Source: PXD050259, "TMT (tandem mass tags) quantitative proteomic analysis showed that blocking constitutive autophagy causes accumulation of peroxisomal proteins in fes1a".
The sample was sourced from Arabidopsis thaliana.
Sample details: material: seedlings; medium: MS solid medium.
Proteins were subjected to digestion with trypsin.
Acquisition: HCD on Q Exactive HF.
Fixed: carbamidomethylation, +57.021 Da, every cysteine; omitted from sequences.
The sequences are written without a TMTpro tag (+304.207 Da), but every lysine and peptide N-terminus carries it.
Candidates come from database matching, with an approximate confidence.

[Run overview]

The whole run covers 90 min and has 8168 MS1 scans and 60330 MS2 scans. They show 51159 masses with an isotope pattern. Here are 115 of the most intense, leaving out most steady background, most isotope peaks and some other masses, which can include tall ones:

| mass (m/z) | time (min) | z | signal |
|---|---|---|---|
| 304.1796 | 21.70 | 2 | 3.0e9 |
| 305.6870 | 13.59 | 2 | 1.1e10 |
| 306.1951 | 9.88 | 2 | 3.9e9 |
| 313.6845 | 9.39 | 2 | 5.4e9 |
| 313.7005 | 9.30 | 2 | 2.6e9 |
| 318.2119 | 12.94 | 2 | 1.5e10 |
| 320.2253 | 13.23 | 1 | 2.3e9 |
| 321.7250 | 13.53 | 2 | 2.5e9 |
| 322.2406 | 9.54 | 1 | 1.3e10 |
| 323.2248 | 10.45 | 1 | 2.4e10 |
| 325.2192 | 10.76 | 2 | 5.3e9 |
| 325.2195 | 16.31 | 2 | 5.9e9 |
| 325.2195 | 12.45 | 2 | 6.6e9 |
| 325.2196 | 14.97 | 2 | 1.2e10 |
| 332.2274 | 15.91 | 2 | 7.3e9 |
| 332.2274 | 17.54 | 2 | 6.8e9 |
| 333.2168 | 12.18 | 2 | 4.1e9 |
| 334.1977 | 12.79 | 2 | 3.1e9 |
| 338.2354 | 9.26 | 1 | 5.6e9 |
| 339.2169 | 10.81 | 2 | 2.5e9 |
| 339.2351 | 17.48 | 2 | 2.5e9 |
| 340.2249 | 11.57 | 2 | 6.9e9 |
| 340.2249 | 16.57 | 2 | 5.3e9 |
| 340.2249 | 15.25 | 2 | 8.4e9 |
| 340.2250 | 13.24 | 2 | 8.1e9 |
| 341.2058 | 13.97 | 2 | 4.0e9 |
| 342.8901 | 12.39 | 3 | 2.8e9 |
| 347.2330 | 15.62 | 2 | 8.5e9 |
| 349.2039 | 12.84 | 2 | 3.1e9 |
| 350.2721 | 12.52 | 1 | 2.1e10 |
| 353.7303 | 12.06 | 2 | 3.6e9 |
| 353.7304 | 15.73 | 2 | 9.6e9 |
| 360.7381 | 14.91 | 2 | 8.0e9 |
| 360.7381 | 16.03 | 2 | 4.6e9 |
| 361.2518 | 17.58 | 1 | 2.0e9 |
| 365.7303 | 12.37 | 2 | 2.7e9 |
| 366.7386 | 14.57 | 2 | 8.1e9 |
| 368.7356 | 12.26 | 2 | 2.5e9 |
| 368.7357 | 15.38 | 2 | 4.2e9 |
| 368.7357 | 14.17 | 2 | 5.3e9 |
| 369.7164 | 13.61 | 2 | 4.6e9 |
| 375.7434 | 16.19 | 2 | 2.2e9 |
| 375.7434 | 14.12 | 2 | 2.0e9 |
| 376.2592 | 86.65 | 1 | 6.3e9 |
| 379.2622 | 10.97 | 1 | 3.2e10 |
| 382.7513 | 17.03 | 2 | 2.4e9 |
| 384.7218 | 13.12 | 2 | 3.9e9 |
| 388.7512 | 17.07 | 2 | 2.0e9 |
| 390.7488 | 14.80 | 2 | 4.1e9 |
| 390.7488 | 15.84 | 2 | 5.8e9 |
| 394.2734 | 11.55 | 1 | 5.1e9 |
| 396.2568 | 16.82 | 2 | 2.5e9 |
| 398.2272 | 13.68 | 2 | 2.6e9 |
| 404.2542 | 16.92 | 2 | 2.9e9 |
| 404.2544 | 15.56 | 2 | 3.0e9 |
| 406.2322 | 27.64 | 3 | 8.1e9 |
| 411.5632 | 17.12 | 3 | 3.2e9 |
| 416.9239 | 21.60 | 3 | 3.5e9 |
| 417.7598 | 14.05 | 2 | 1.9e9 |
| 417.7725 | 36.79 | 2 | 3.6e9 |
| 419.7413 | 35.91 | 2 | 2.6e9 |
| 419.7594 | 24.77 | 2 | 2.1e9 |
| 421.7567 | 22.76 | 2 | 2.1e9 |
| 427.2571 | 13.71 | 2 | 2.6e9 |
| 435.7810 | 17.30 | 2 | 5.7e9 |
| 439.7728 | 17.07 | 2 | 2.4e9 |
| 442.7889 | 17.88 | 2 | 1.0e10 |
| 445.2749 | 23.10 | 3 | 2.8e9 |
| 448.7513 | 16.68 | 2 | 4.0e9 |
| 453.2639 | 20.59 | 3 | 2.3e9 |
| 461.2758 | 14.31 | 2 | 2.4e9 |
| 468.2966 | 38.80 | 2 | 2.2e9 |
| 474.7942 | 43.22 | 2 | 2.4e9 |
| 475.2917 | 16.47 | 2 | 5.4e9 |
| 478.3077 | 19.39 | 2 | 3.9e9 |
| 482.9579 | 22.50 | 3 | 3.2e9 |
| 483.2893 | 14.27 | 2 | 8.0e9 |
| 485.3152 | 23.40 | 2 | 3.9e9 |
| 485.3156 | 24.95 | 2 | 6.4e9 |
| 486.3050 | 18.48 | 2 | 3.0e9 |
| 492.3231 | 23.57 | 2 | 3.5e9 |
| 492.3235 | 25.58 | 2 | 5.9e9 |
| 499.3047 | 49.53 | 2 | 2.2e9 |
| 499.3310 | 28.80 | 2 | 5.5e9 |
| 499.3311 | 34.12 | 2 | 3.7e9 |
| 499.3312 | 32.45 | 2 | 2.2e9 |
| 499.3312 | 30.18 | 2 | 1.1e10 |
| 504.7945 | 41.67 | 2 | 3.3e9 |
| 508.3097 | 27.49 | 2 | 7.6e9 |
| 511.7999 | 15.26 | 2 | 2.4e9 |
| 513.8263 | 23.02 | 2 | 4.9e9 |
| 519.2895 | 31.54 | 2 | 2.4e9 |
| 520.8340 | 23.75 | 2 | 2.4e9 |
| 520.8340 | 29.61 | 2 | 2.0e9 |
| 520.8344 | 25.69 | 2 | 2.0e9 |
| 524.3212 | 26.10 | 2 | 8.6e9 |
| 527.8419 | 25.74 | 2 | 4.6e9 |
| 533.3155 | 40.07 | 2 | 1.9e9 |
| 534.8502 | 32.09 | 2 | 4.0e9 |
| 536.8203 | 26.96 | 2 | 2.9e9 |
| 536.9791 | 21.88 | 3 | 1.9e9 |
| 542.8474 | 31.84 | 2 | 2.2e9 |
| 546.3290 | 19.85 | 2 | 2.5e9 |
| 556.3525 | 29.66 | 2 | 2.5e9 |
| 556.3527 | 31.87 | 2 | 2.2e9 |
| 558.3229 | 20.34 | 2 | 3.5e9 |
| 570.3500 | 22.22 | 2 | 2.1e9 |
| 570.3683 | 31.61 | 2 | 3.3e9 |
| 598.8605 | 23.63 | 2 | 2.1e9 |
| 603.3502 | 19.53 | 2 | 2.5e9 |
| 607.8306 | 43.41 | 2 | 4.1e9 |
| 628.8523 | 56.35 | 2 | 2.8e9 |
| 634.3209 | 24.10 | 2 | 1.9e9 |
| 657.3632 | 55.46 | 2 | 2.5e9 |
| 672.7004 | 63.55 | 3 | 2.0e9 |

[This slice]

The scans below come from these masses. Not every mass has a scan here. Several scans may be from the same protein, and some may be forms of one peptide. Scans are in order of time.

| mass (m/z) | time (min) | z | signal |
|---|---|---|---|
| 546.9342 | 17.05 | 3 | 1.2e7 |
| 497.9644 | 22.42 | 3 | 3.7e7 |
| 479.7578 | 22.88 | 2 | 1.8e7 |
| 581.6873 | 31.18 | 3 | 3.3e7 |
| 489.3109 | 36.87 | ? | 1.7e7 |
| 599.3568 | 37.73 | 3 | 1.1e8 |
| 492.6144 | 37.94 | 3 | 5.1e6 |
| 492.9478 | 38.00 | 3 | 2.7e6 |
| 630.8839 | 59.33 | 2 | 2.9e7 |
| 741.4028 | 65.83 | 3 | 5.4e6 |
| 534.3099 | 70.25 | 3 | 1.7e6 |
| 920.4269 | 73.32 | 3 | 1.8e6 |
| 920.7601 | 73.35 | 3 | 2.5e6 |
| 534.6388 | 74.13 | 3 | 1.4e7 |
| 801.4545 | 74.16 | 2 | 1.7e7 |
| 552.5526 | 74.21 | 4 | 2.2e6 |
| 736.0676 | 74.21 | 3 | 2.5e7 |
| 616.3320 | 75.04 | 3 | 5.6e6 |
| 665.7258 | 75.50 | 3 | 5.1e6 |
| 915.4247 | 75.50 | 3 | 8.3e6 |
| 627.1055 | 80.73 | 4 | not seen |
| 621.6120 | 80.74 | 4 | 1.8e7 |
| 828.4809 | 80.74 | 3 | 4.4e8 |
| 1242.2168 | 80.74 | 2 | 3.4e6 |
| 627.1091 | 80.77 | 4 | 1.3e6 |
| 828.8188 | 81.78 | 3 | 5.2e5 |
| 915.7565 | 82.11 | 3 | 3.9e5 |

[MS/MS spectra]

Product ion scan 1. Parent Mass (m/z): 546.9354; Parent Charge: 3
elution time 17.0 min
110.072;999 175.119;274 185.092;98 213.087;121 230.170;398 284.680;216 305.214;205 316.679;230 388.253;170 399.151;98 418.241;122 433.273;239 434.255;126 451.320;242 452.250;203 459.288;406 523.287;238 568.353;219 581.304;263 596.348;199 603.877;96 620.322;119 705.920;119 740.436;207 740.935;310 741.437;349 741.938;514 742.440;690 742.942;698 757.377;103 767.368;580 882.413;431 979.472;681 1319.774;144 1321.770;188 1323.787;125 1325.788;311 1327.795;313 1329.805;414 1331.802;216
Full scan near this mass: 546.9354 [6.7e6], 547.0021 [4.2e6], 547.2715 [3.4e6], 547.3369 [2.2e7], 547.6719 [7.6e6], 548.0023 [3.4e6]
Peptide call: M(ox)AHPDGEYATAR
ID confidence: very strong
Not ruled out: none in contention
Protein: Glycolate oxidase 1 (GLO1, Q9LRR9) (or a close relative)
What each peak is:
- 110.072: immonium H
- 175.119: y1
- 305.214: cleaved tag
- 399.151: PDGE internal
- 418.241: y4
- 452.250: b1
- 459.288: b2-64
- 523.287: b2
- 581.304: y5
- 596.348: b3-64
- 767.368: y7

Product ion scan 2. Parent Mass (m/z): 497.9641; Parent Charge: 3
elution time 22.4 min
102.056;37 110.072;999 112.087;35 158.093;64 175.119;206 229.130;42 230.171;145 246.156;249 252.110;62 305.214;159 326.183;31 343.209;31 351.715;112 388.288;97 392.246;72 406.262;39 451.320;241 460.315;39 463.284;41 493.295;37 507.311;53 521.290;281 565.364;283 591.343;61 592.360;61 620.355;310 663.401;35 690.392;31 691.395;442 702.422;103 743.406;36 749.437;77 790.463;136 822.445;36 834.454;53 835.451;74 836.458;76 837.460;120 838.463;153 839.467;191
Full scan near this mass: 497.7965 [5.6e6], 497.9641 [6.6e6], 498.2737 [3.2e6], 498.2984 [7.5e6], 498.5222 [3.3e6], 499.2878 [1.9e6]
Peptide call: SEVAVHNK
ID confidence: very strong
Not ruled out: none in contention
Protein: Cytochrome B5-like protein (CB5LP, O22704)
What each peak is:
- 102.056: immonium E
- 110.072: immonium H
- 252.110: HN internal
- 305.214: cleaved tag
- 351.715: y3(2+)
- 392.246: b1
- 451.320: y1
- 493.295: a2
- 521.290: b2
- 565.364: y2
- 592.360: a3
- 620.355: b3
- 663.401: a4
- 691.395: b4
- 702.422: y3
- 790.463: b5

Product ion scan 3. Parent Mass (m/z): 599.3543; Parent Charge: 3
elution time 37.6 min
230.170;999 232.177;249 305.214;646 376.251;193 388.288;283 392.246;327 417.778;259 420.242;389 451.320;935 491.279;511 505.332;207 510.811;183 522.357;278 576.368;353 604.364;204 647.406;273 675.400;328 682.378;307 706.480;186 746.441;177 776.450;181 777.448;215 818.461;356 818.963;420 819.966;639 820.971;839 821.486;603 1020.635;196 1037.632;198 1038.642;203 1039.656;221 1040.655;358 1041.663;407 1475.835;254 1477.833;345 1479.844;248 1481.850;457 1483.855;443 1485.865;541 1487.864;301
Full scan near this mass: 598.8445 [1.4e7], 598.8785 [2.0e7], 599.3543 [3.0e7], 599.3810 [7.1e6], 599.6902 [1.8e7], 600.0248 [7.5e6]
Peptide call: SLAAEGEAGVRK
ID confidence: very strong
Not ruled out: none in contention
Protein: Glycolate oxidase 1 (GLO1, Q9LRR9)
What each peak is:
- 305.214: cleaved tag
- 392.246: b1
- 417.778: y5(2+)
- 451.320: y1
- 505.332: b2
- 510.811: y7(2+)
- 576.368: b3
- 647.406: b4
- 776.450: b5

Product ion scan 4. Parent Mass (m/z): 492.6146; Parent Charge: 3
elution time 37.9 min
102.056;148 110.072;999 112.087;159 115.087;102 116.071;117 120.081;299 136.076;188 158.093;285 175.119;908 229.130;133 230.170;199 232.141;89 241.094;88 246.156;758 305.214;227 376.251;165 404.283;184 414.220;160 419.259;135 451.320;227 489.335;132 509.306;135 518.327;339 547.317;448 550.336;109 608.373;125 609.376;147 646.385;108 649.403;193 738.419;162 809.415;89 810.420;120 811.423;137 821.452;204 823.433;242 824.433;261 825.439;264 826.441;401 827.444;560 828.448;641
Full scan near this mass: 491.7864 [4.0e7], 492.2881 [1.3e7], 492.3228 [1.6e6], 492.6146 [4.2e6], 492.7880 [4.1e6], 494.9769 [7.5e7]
Peptide call: VNHGDVYVIR
ID confidence: very strong
Not ruled out: none in contention
Protein: ENHANCED DISEASE RESISTANCE protein (DUF1336) (At5g35180, F4JYC1)
What each peak is:
- 110.072: immonium H
- 112.087: immonium R-17
- 136.076: immonium Y
- 158.093: y1-17
- 175.119: y1
- 305.214: cleaved tag
- 404.283: b1
- 414.220: b5(2+)
- 518.327: b2
- 550.336: y4
- 649.403: y5
- 738.419: p(2+)
- 821.452: y7

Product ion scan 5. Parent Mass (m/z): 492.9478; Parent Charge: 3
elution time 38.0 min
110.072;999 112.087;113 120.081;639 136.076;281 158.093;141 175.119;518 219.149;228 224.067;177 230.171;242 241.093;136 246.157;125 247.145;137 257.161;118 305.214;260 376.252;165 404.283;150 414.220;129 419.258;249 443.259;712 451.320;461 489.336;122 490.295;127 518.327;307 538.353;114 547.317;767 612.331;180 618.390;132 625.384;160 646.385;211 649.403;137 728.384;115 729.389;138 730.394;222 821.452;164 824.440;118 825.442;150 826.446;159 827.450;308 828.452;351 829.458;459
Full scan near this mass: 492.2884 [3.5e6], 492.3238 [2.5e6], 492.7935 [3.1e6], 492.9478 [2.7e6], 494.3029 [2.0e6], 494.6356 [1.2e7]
Peptide call: VNHGDVYVIR picked at isotope +1
ID confidence: very strong
Not ruled out: none in contention
Protein: ENHANCED DISEASE RESISTANCE protein (DUF1336) (At5g35180, F4JYC1)
What each peak is:
- 110.072: immonium H
- 112.087: immonium R-17
- 136.076: immonium Y
- 158.093: y1-17
- 175.119: y1
- 305.214: cleaved tag
- 404.283: b1
- 414.220: b5(2+)
- 518.327: b2
- 649.403: y5
- 821.452: y7

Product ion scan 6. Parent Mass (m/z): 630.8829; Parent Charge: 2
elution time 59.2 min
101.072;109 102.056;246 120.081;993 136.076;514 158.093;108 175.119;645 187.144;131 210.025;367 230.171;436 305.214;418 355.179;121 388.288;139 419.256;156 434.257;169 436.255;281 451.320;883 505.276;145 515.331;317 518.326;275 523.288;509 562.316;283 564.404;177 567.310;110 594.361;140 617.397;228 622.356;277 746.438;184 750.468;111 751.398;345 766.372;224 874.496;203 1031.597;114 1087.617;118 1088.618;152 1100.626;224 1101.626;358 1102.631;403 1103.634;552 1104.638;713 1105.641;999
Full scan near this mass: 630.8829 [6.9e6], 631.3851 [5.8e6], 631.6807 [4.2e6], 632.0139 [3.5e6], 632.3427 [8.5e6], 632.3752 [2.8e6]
Peptide call: NVVEQLVR
ID confidence: very strong
Not ruled out: none in contention
Protein: Glycolate oxidase 1 (GLO1, Q9LRR9)
What each peak is:
- 101.072: immonium Q
- 102.056: immonium E
- 158.093: y1-17
- 175.119: y1
- 305.214: cleaved tag
- 419.256: b1
- 515.331: y4
- 518.326: b2
- 617.397: b3
- 746.438: b4
- 874.496: b5

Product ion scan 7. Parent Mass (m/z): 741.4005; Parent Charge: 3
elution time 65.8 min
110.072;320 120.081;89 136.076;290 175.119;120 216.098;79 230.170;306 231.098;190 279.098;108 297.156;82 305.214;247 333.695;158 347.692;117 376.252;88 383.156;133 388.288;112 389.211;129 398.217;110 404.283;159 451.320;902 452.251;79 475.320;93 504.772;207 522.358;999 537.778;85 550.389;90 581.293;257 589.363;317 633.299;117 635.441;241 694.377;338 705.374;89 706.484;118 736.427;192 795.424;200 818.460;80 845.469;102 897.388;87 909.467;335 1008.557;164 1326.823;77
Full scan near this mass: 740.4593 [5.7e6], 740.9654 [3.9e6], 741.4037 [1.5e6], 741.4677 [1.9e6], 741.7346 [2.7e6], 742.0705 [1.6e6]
Peptide call: M(ox)EITNVTEYDAIAK
ID confidence: very strong
Not ruled out: none in contention
Protein: Glycolate oxidase 1 (GLO1, Q9LRR9) (or a close relative)
What each peak is:
- 136.076: immonium Y
- 216.098: TN internal
- 231.098: TE internal
- 279.098: YD internal
- 305.214: cleaved tag
- 451.320: y1
- 452.251: b1
- 522.358: y2
- 581.293: b2
- 635.441: y3
- 694.377: b3
- 706.484: y4
- 795.424: b4
- 845.469: b5-64
- 909.467: b5

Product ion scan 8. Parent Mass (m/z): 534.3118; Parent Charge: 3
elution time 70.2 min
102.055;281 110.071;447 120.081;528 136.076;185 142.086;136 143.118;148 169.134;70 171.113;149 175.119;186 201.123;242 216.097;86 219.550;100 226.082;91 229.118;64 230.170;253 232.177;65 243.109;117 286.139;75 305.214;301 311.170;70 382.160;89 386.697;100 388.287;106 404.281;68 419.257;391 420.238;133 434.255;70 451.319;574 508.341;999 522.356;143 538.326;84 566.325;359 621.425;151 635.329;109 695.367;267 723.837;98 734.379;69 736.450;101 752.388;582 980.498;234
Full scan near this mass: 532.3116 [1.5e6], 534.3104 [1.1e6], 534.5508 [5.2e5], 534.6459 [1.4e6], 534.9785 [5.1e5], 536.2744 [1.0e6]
Peptide call: NFEGLDLGK
ID confidence: very strong
Not ruled out: none in contention
Protein: Glycolate oxidase 1 (GLO1, Q9LRR9) (or a close relative)
What each peak is:
- 102.055: immonium E
- 120.081: immonium F
- 143.118: GL-28 internal
- 171.113: GL internal
- 201.123: LD-28 internal
- 229.118: LD internal
- 286.139: GLD internal
- 305.214: cleaved tag
- 419.257: b1
- 451.319: y1
- 508.341: y2
- 538.326: a2
- 566.325: b2
- 621.425: y3
- 695.367: b3
- 734.379: b4-18
- 736.450: y4
- 752.388: b4
- 980.498: b6

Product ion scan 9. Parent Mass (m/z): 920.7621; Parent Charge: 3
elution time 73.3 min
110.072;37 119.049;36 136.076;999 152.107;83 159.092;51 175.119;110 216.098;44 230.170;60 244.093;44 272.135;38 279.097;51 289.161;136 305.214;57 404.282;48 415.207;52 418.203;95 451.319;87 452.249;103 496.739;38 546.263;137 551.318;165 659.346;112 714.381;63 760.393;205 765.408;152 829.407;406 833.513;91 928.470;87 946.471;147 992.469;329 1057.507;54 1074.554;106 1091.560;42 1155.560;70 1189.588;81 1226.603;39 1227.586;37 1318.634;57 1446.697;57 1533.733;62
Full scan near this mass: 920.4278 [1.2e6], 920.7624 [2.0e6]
Peptide call: M(ox)VYDYYASGAEDQWTLQENR picked at isotope +1
ID confidence: very strong
Not ruled out: none in contention
Protein: Glycolate oxidase 1 (GLO1, Q9LRR9) (or a close relative)
What each peak is:
- 136.076: immonium Y
- 159.092: immonium W
- 175.119: y1
- 216.098: ASG internal
- 244.093: DQ internal
- 272.135: y2-17
- 279.097: YD internal
- 289.161: y2
- 305.214: cleaved tag
- 418.203: y3
- 452.249: b1
- 546.263: y4
- 551.318: b2
- 659.346: y5
- 714.381: b3
- 760.393: y6
- 765.408: b4-64
- 829.407: b4
- 928.470: y7-18
- 946.471: y7
- 992.469: b5
- 1057.507: y8-17

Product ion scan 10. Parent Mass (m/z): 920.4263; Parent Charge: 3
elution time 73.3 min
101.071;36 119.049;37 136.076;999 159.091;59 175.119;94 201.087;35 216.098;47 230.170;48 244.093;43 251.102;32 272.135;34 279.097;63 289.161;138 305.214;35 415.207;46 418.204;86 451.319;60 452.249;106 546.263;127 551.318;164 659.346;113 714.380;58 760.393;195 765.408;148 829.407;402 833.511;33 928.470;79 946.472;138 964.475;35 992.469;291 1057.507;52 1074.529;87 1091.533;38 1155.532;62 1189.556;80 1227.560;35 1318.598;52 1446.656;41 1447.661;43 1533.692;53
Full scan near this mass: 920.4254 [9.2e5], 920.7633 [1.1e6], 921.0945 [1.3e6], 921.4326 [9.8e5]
Peptide call: M(ox)VYDYYASGAEDQWTLQENR
ID confidence: very strong
Not ruled out: none in contention
Protein: Glycolate oxidase 1 (GLO1, Q9LRR9) (or a close relative)
What each peak is:
- 101.071: immonium Q
- 136.076: immonium Y
- 159.091: immonium W
- 175.119: y1
- 201.087: AE internal
- 216.098: ASG internal
- 244.093: DQ internal
- 251.102: YD-28 internal
- 272.135: y2-17
- 279.097: YD internal
- 289.161: y2
- 305.214: cleaved tag
- 418.204: y3
- 452.249: b1
- 546.263: y4
- 551.318: b2
- 659.346: y5
- 714.380: b3
- 760.393: y6
- 765.408: b4-64
- 829.407: b4
- 928.470: b5-64
- 946.472: y7
- 964.475: a5
- 992.469: b5
- 1057.507: y8-17
- 1074.529: y8
- 1091.533: b6-64
- 1155.532: b6
- 1189.556: y9
- 1318.598: y10
- 1446.656: y12
- 1447.661: y12 isotope
- 1533.692: y13

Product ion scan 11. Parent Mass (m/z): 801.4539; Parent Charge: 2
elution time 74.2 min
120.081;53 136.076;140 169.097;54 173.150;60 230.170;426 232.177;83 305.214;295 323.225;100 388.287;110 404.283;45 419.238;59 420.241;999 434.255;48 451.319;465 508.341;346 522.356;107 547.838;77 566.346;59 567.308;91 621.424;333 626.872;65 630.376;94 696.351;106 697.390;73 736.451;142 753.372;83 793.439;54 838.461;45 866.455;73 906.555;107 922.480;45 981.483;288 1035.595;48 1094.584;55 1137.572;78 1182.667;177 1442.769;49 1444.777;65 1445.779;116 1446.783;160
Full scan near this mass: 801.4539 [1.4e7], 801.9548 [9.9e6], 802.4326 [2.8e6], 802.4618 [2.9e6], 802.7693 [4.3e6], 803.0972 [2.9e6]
Compared with scan 8, this peptide measures about 0.98 Da heavier. Shared peaks include scan 8's y1, y2, y3 and y4. Moved by the same mass: scan 8's b1 to 420.241, b2 to 567.308, b3 to 696.351, b4 to 753.372, b6 to 981.483.
Peptide call: N(deam)FEGLDLGK
ID confidence: very strong
Not ruled out: none in contention
Protein: Glycolate oxidase 1 (GLO1, Q9LRR9) (or a close relative)
What each peak is:
- 120.081: immonium F
- 305.214: cleaved tag
- 420.241: b1
- 451.319: y1
- 508.341: y2
- 567.308: b2
- 621.424: y3
- 696.351: b3
- 736.451: y4
- 753.372: b4
- 838.461: a5
- 866.455: b5
- 906.555: y6
- 981.483: b6
- 1035.595: y7
- 1182.667: y8

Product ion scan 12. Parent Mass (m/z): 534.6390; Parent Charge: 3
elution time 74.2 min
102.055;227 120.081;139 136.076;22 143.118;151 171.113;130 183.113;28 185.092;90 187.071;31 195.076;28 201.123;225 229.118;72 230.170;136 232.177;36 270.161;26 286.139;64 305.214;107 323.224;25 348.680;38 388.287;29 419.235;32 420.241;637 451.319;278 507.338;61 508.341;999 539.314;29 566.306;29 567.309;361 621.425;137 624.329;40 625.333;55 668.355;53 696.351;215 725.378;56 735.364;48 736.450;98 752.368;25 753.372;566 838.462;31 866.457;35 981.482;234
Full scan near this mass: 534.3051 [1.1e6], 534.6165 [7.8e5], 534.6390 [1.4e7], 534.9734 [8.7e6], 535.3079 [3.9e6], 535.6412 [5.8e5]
The same neutral mass as scan 11, in a different charge state and at about the same time. Shared peaks include that scan's b3, b4, b5, b6, y1, y2, y3 and y4.
Peptide call: N(deam)FEGLDLGK
ID confidence: very strong
Not ruled out: none in contention
Protein: Glycolate oxidase 1 (GLO1, Q9LRR9) (or a close relative)
What each peak is:
- 102.055: immonium E
- 120.081: immonium F
- 143.118: GL-28 internal
- 171.113: GL internal
- 187.071: EG internal
- 201.123: LD-28 internal
- 229.118: LD internal
- 286.139: GLD internal
- 305.214: cleaved tag
- 420.241: b1
- 451.319: y1
- 508.341: y2
- 539.314: a2
- 567.309: b2
- 621.425: y3
- 668.355: a3
- 696.351: b3
- 725.378: a4
- 735.364: b4-18
- 736.450: y4
- 753.372: b4
- 838.462: a5
- 866.457: b5
- 981.482: b6

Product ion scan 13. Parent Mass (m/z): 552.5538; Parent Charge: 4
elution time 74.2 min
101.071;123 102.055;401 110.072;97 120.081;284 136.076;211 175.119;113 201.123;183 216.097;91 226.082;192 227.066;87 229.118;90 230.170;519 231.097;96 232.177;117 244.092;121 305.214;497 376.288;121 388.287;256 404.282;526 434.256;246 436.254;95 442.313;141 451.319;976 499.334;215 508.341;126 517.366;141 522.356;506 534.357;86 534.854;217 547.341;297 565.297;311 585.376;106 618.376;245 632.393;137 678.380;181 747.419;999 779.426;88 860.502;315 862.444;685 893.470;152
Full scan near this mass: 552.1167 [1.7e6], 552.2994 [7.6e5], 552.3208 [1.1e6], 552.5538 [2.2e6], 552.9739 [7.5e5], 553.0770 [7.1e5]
Peptide call: MEITNVTEYDAIAK picked at isotope +1
ID confidence: very strong
Not ruled out: none in contention
Protein: Glycolate oxidase 1 (GLO1, Q9LRR9) (or a close relative)
What each peak is:
- 102.055: immonium E
- 136.076: immonium Y
- 305.214: cleaved tag
- 436.254: b1
- 451.319: y1
- 522.356: y2
- 565.297: b2
- 678.380: b3
- 779.426: b4
- 893.470: b5

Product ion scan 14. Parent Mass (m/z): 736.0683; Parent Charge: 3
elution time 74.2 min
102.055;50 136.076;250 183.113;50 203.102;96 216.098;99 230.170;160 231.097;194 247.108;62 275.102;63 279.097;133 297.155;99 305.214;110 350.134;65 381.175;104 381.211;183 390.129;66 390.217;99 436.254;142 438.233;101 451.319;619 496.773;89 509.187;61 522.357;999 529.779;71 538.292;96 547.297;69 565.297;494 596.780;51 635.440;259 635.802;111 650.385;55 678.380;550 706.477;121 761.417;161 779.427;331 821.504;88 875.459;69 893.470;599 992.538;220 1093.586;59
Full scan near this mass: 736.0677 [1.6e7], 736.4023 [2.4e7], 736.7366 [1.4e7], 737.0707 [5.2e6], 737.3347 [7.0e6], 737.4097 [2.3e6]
Against scan 7, this peptide measures about 16.00 Da lighter. Recurring here: scan 7's y1, y2, y3 and y4. Shifted by that mass: that scan's b1 to 436.254, b2 to 565.297, b3 to 678.380, b4 to 779.427, b5 to 893.470.
Peptide call: MEITNVTEYDAIAK
ID confidence: very strong
Not ruled out: none in contention
Protein: Glycolate oxidase 1 (GLO1, Q9LRR9) (or a close relative)
What each peak is:
- 102.055: immonium E
- 136.076: immonium Y
- 203.102: TE-28 internal
- 216.098: TN internal
- 231.097: TE internal
- 279.097: YD internal
- 305.214: cleaved tag
- 350.134: YDA internal
- 436.254: b1
- 451.319: y1
- 509.187: TEYD internal
- 522.357: y2
- 565.297: b2
- 635.440: y3
- 650.385: a3
- 678.380: b3
- 706.477: y4
- 761.417: b4-18
- 779.427: b4
- 821.504: y5
- 875.459: b5-18
- 893.470: b5
- 992.538: b6
- 1093.586: b7

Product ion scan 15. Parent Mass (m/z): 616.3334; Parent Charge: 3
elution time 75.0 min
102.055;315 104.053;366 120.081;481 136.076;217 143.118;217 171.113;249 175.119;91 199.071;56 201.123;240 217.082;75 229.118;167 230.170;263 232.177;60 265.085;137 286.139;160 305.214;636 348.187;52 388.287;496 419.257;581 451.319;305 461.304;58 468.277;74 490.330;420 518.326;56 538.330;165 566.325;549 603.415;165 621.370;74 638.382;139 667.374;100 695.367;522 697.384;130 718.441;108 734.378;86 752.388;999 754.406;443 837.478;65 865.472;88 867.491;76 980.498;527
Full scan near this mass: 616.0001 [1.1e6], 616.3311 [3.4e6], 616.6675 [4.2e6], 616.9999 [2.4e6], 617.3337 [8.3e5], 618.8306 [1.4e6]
Against scan 8, this peptide measures about 246.06 Da heavier. Recurring here: that scan's b1, b2, b3, b4 and b6. Moved by the same mass: scan 8's y1 to 697.384 (y3 here), y2 to 754.406 (y4 here), y3 to 867.491 (y5 here).
Peptide call: NFEGLDLGKMD
ID confidence: very strong
Not ruled out: none in contention
Protein: Glycolate oxidase 1 (GLO1, Q9LRR9) (or a close relative)
What each peak is:
- 102.055: immonium E
- 104.053: immonium M
- 120.081: immonium F
- 143.118: GL-28 internal
- 171.113: GL internal
- 201.123: LD-28 internal
- 229.118: LD internal
- 265.085: y2
- 286.139: GLD internal
- 305.214: cleaved tag
- 419.257: b1
- 490.330: GK internal
- 538.330: a2
- 566.325: b2
- 603.415: LGK internal
- 621.370: GKM internal
- 667.374: a3
- 695.367: b3
- 697.384: y3
- 718.441: DLGK internal
- 734.378: b4-18
- 752.388: b4
- 754.406: y4
- 837.478: a5
- 865.472: b5
- 867.491: y5
- 980.498: b6

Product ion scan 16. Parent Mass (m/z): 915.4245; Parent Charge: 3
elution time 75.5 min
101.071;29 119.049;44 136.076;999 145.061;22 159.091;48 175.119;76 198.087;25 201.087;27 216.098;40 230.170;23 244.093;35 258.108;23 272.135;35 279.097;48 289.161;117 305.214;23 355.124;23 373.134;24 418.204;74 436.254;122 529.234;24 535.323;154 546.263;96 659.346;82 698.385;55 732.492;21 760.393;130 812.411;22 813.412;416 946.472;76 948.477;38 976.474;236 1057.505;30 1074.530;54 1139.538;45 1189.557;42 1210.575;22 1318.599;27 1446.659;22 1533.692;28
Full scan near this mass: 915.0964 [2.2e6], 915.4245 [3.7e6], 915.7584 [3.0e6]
Peptide call: MVYDYYASGAEDQWTLQENR picked at isotope +1
ID confidence: very strong
Not ruled out: none in contention
Protein: Glycolate oxidase 1 (GLO1, Q9LRR9) (or a close relative)
What each peak is:
- 101.071: immonium Q
- 136.076: immonium Y
- 145.061: SG internal
- 159.091: immonium W
- 175.119: y1
- 198.087: ASG-18 internal
- 201.087: AE internal
- 216.098: ASG internal
- 244.093: DQ internal
- 258.108: QE internal
- 272.135: y2-17
- 279.097: YD internal
- 289.161: y2
- 305.214: cleaved tag
- 355.124: EDQ-18 internal
- 373.134: EDQ internal
- 418.204: y3
- 436.254: b1
- 529.234: y4-17
- 535.323: b2
- 546.263: y4
- 659.346: y5
- 698.385: b3
- 760.393: y6
- 813.412: b4
- 946.472: y7
- 948.477: a5
- 976.474: b5
- 1057.505: y8-17
- 1074.530: y8
- 1139.538: b6
- 1189.557: y9
- 1210.575: b7
- 1318.599: y10
- 1446.659: y12
- 1533.692: y13

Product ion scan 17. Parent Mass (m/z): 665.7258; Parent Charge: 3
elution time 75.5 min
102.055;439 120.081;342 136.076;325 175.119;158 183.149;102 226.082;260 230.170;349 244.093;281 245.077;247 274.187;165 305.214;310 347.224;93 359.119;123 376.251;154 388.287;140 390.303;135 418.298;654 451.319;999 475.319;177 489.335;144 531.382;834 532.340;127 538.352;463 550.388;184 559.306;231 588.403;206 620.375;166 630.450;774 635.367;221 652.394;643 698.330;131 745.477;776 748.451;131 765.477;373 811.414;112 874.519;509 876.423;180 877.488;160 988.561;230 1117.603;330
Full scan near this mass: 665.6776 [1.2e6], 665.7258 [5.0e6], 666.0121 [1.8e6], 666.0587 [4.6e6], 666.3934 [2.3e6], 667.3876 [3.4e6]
Peptide call: ILVDENEILNSK
ID confidence: very strong
Not ruled out: none in contention
Protein: Interactor of constitutive active ROPs 2, chloroplastic (ICR2, Q9ZQC5)
What each peak is:
- 102.055: immonium E
- 226.082: EN-18 internal
- 244.093: EN internal
- 245.077: DE internal
- 305.214: cleaved tag
- 359.119: DEN internal
- 390.303: a1
- 418.298: b1
- 451.319: y1
- 531.382: b2
- 538.352: y2
- 630.450: b3
- 635.367: y3-17
- 652.394: y3
- 745.477: b4
- 748.451: y4-17
- 765.477: y4
- 874.519: b5
- 988.561: b6
- 1117.603: b7

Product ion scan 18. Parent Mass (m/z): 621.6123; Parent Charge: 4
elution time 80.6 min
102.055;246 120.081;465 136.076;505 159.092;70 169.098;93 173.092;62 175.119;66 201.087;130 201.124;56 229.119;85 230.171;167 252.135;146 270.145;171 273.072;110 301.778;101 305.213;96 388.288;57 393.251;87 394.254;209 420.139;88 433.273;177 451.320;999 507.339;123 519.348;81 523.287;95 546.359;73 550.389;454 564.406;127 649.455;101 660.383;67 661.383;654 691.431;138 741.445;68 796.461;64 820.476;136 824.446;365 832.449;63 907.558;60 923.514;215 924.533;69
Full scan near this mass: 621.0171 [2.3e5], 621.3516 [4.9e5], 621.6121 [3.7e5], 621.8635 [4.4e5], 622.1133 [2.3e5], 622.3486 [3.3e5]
Peptide call: QLDYVPATISALEEVVK
ID confidence: very strong
Not ruled out: none in contention
Protein: Glycolate oxidase 1 (GLO1, Q9LRR9) (or a close relative)
What each peak is:
- 102.055: immonium E
- 136.076: immonium Y
- 169.098: PA internal
- 173.092: AT internal
- 201.124: IS internal
- 229.119: LD internal
- 252.135: PAT-18 internal
- 270.145: PAT internal
- 305.213: cleaved tag
- 433.273: b1
- 451.320: y1
- 546.359: b2
- 550.389: y2
- 649.455: y3
- 661.383: b3
- 824.446: b4
- 923.514: b5

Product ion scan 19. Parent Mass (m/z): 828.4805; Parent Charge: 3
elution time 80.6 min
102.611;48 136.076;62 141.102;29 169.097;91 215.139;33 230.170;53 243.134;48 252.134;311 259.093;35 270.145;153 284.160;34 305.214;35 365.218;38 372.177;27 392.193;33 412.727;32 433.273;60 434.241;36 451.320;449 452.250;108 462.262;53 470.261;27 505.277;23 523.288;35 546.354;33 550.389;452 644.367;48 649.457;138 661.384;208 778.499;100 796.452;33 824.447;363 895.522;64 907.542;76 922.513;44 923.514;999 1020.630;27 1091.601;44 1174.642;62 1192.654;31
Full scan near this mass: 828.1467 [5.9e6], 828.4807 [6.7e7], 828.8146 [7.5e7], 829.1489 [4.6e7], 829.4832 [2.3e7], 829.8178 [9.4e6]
The same neutral mass as scan 18, at another charge and at about the same time. Shared peaks include scan 18's b1, b2, b3, b4, b5, y1, y2 and y3.
Peptide call: QLDYVPATISALEEVVK
ID confidence: very strong
Not ruled out: none in contention
Protein: Glycolate oxidase 1 (GLO1, Q9LRR9) (or a close relative)
What each peak is:
- 136.076: immonium Y
- 141.102: PA-28 internal
- 169.097: PA internal
- 215.139: TI internal
- 243.134: LE internal
- 252.134: PAT-18 internal
- 259.093: EE internal
- 270.145: PAT internal
- 305.214: cleaved tag
- 372.177: LEE internal
- 433.273: b1
- 451.320: y1
- 470.261: PATIS internal
- 546.354: b2
- 550.389: y2
- 649.457: y3
- 661.384: b3
- 778.499: y4
- 796.452: a4
- 824.447: b4
- 895.522: a5
- 907.542: y5
- 923.514: b5
- 1020.630: y6
- 1091.601: b7
- 1174.642: b8-18
- 1192.654: b8

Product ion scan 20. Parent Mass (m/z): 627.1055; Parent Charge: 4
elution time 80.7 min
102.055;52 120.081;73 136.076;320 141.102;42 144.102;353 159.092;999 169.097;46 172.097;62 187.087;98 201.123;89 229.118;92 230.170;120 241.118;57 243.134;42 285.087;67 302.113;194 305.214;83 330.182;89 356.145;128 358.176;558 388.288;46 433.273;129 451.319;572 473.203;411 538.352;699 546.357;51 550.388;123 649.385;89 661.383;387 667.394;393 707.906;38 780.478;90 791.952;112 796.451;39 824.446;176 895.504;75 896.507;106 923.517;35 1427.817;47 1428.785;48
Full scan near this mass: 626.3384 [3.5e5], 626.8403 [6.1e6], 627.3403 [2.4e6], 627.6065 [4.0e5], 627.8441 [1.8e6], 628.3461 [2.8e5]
Against scan 18, the neutral mass is about 21.97 Da heavier. Shared peaks include that scan's b1, b2, b3, b4, b5, y1 and y2.
Peptide call: QLDYVPATISALEEVVK and a sodium ion in place of a proton (+21.982 Da), position not fixed by the fragments
ID confidence: strong
Not ruled out: none in contention
Protein: Glycolate oxidase 1 (GLO1, Q9LRR9) (or a close relative)
What each peak is:
- 102.055: immonium E
- 136.076: immonium Y
- 305.214: cleaved tag
- 433.273: b1
- 451.319: y1
- 546.357: b2
- 550.388: y2
- 661.383: b3
- 707.906: y10(2+)
- 791.952: y12(2+)
- 796.451: a4
- 824.446: b4
- 923.517: b5

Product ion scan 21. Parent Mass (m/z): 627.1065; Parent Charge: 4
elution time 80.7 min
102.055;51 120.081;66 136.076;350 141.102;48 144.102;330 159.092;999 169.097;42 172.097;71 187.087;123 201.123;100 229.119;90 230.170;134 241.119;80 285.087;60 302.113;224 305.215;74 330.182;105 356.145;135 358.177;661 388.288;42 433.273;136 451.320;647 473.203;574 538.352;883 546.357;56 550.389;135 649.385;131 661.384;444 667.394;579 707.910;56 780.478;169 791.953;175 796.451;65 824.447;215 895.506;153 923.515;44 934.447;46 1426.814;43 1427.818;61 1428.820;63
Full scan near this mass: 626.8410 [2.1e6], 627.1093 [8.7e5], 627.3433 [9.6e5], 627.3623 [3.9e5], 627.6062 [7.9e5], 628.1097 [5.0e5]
The same precursor as scan 20 and at about the same time. The peaks in common include scan 20's b2, b3, b4, b5, y1, y2, y10(2+) and y12(2+).
Peptide call: QLDYVPATISALEEVVK and a sodium ion in place of a proton (+21.982 Da), position not fixed by the fragments
ID confidence: strong
Not ruled out: none in contention
Protein: Glycolate oxidase 1 (GLO1, Q9LRR9) (or a close relative)
What each peak is:
- 102.055: immonium E
- 136.076: immonium Y
- 305.215: cleaved tag
- 433.273: b1
- 451.320: y1
- 546.357: b2
- 550.389: y2
- 661.384: b3
- 707.910: y10(2+)
- 791.953: y12(2+)
- 796.451: a4
- 824.447: b4
- 923.515: b5

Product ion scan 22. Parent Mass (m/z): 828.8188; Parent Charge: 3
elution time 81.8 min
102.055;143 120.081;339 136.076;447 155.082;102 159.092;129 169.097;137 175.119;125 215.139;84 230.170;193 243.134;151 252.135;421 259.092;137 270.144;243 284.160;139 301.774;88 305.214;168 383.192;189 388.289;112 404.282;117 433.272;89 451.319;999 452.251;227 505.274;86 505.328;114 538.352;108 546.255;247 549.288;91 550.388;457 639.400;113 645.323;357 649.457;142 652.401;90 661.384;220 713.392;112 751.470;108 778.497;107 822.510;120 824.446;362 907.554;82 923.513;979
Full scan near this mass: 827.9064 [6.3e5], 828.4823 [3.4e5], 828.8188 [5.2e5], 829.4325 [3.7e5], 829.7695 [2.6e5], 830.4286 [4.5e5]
Peptide call: QLDYVPATISALEEVVK picked at isotope +1
ID confidence: very strong
Not ruled out: none in contention
Protein: Glycolate oxidase 1 (GLO1, Q9LRR9) (or a close relative)
What each peak is:
- 102.055: immonium E
- 136.076: immonium Y
- 169.097: PA internal
- 215.139: TI internal
- 243.134: LE internal
- 252.135: PAT-18 internal
- 259.092: EE internal
- 270.144: PAT internal
- 305.214: cleaved tag
- 433.272: b1
- 451.319: y1
- 550.388: y2
- 649.457: y3
- 661.384: b3
- 778.497: y4
- 824.446: b4
- 923.513: b5

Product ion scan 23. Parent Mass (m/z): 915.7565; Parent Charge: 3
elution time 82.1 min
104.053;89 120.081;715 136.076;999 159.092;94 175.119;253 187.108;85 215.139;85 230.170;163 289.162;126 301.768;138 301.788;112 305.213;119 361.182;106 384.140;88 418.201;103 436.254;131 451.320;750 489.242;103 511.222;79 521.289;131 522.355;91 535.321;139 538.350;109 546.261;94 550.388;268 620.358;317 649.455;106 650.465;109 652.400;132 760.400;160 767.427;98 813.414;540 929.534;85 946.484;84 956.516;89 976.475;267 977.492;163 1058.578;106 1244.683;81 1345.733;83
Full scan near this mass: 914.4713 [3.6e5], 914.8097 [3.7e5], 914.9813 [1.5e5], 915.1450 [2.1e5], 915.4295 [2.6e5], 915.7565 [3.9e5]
Peptide call: MVYDYYASGAEDQWTLQENR picked at isotope +2
ID confidence: weak
Not ruled out: MVYDYYASGAEDQ(deam)WTLQENR picked at isotope +1 (weak)
Protein: Glycolate oxidase 1 (GLO1, Q9LRR9) (or a close relative)
What each peak is, assuming the first:
- 104.053: immonium M
- 136.076: immonium Y
- 159.092: immonium W
- 175.119: y1
- 215.139: TL internal
- 289.162: y2
- 305.213: cleaved tag
- 418.201: y3
- 436.254: b1
- 535.321: b2
- 546.261: y4
- 760.400: y6
- 813.414: b4
- 946.484: y7
- 976.475: b5

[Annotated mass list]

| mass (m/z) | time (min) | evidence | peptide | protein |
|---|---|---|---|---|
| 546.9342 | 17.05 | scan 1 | M(ox)AHPDGEYATAR | GLO1 (or a close relative) |
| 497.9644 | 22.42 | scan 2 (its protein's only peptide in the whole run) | SEVAVHNK | CB5LP (rests on one peptide) |
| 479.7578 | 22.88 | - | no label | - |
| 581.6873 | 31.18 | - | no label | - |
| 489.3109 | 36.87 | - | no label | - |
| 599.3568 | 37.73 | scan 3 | SLAAEGEAGVRK | GLO1 |
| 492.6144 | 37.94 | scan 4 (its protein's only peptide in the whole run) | VNHGDVYVIR | ENHANCED DISEASE RESISTANCE protein (DUF1336) (F4JYC1) (rests on one peptide) |
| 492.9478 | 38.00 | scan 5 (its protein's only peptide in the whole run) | VNHGDVYVIR picked at isotope +1 | ENHANCED DISEASE RESISTANCE protein (DUF1336) (F4JYC1) (rests on one peptide) |
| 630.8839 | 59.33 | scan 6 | NVVEQLVR | GLO1 |
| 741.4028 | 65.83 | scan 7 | M(ox)EITNVTEYDAIAK | GLO1 (or a close relative) |
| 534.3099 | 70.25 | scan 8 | NFEGLDLGK | GLO1 (or a close relative) |
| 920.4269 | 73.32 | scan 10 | M(ox)VYDYYASGAEDQWTLQENR | GLO1 (or a close relative) |
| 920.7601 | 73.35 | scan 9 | M(ox)VYDYYASGAEDQWTLQENR picked at isotope +1 | GLO1 (or a close relative) |
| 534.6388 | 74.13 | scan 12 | N(deam)FEGLDLGK | GLO1 (or a close relative) |
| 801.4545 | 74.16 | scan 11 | N(deam)FEGLDLGK | GLO1 (or a close relative) |
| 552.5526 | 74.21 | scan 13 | MEITNVTEYDAIAK picked at isotope +1 | GLO1 (or a close relative) |
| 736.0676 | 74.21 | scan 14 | MEITNVTEYDAIAK | GLO1 (or a close relative) |
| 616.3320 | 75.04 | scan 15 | NFEGLDLGKMD | GLO1 (or a close relative) |
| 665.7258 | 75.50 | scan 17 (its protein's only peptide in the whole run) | ILVDENEILNSK | ICR2 (rests on one peptide) |
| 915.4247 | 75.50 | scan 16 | MVYDYYASGAEDQWTLQENR picked at isotope +1 | GLO1 (or a close relative) |
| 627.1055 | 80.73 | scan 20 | QLDYVPATISALEEVVK with a sodium ion in place of a proton (+21.982 Da); the site is not settled | GLO1 (or a close relative) |
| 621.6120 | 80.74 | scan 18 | QLDYVPATISALEEVVK | GLO1 (or a close relative) |
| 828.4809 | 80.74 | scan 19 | QLDYVPATISALEEVVK | GLO1 (or a close relative) |
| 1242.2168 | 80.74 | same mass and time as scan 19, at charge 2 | QLDYVPATISALEEVVK | GLO1 (or a close relative) |
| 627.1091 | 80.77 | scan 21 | QLDYVPATISALEEVVK plus a sodium ion in place of a proton (+21.982 Da), site not determined | GLO1 (or a close relative) |
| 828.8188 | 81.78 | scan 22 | QLDYVPATISALEEVVK picked at isotope +1 | GLO1 (or a close relative) |
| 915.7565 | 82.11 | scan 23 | MVYDYYASGAEDQWTLQENR picked at isotope +2 (uncertain) | GLO1 (or a close relative) |

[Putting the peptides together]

- Scans 1, 3, 6, 7, 8, 9, 10, 11, 12, 13, 14, 15, 16, 18, 19, 20, 21, 22 and 23: 8 peptides of Glycolate oxidase 1 (GLO1, Q9LRR9). These scans cover residues 1-14, 20-39, 83-94, 135-142, 182-192, 258-274 and 314-325 of its 367 residues. 6 of the peptides could also come from a close relative.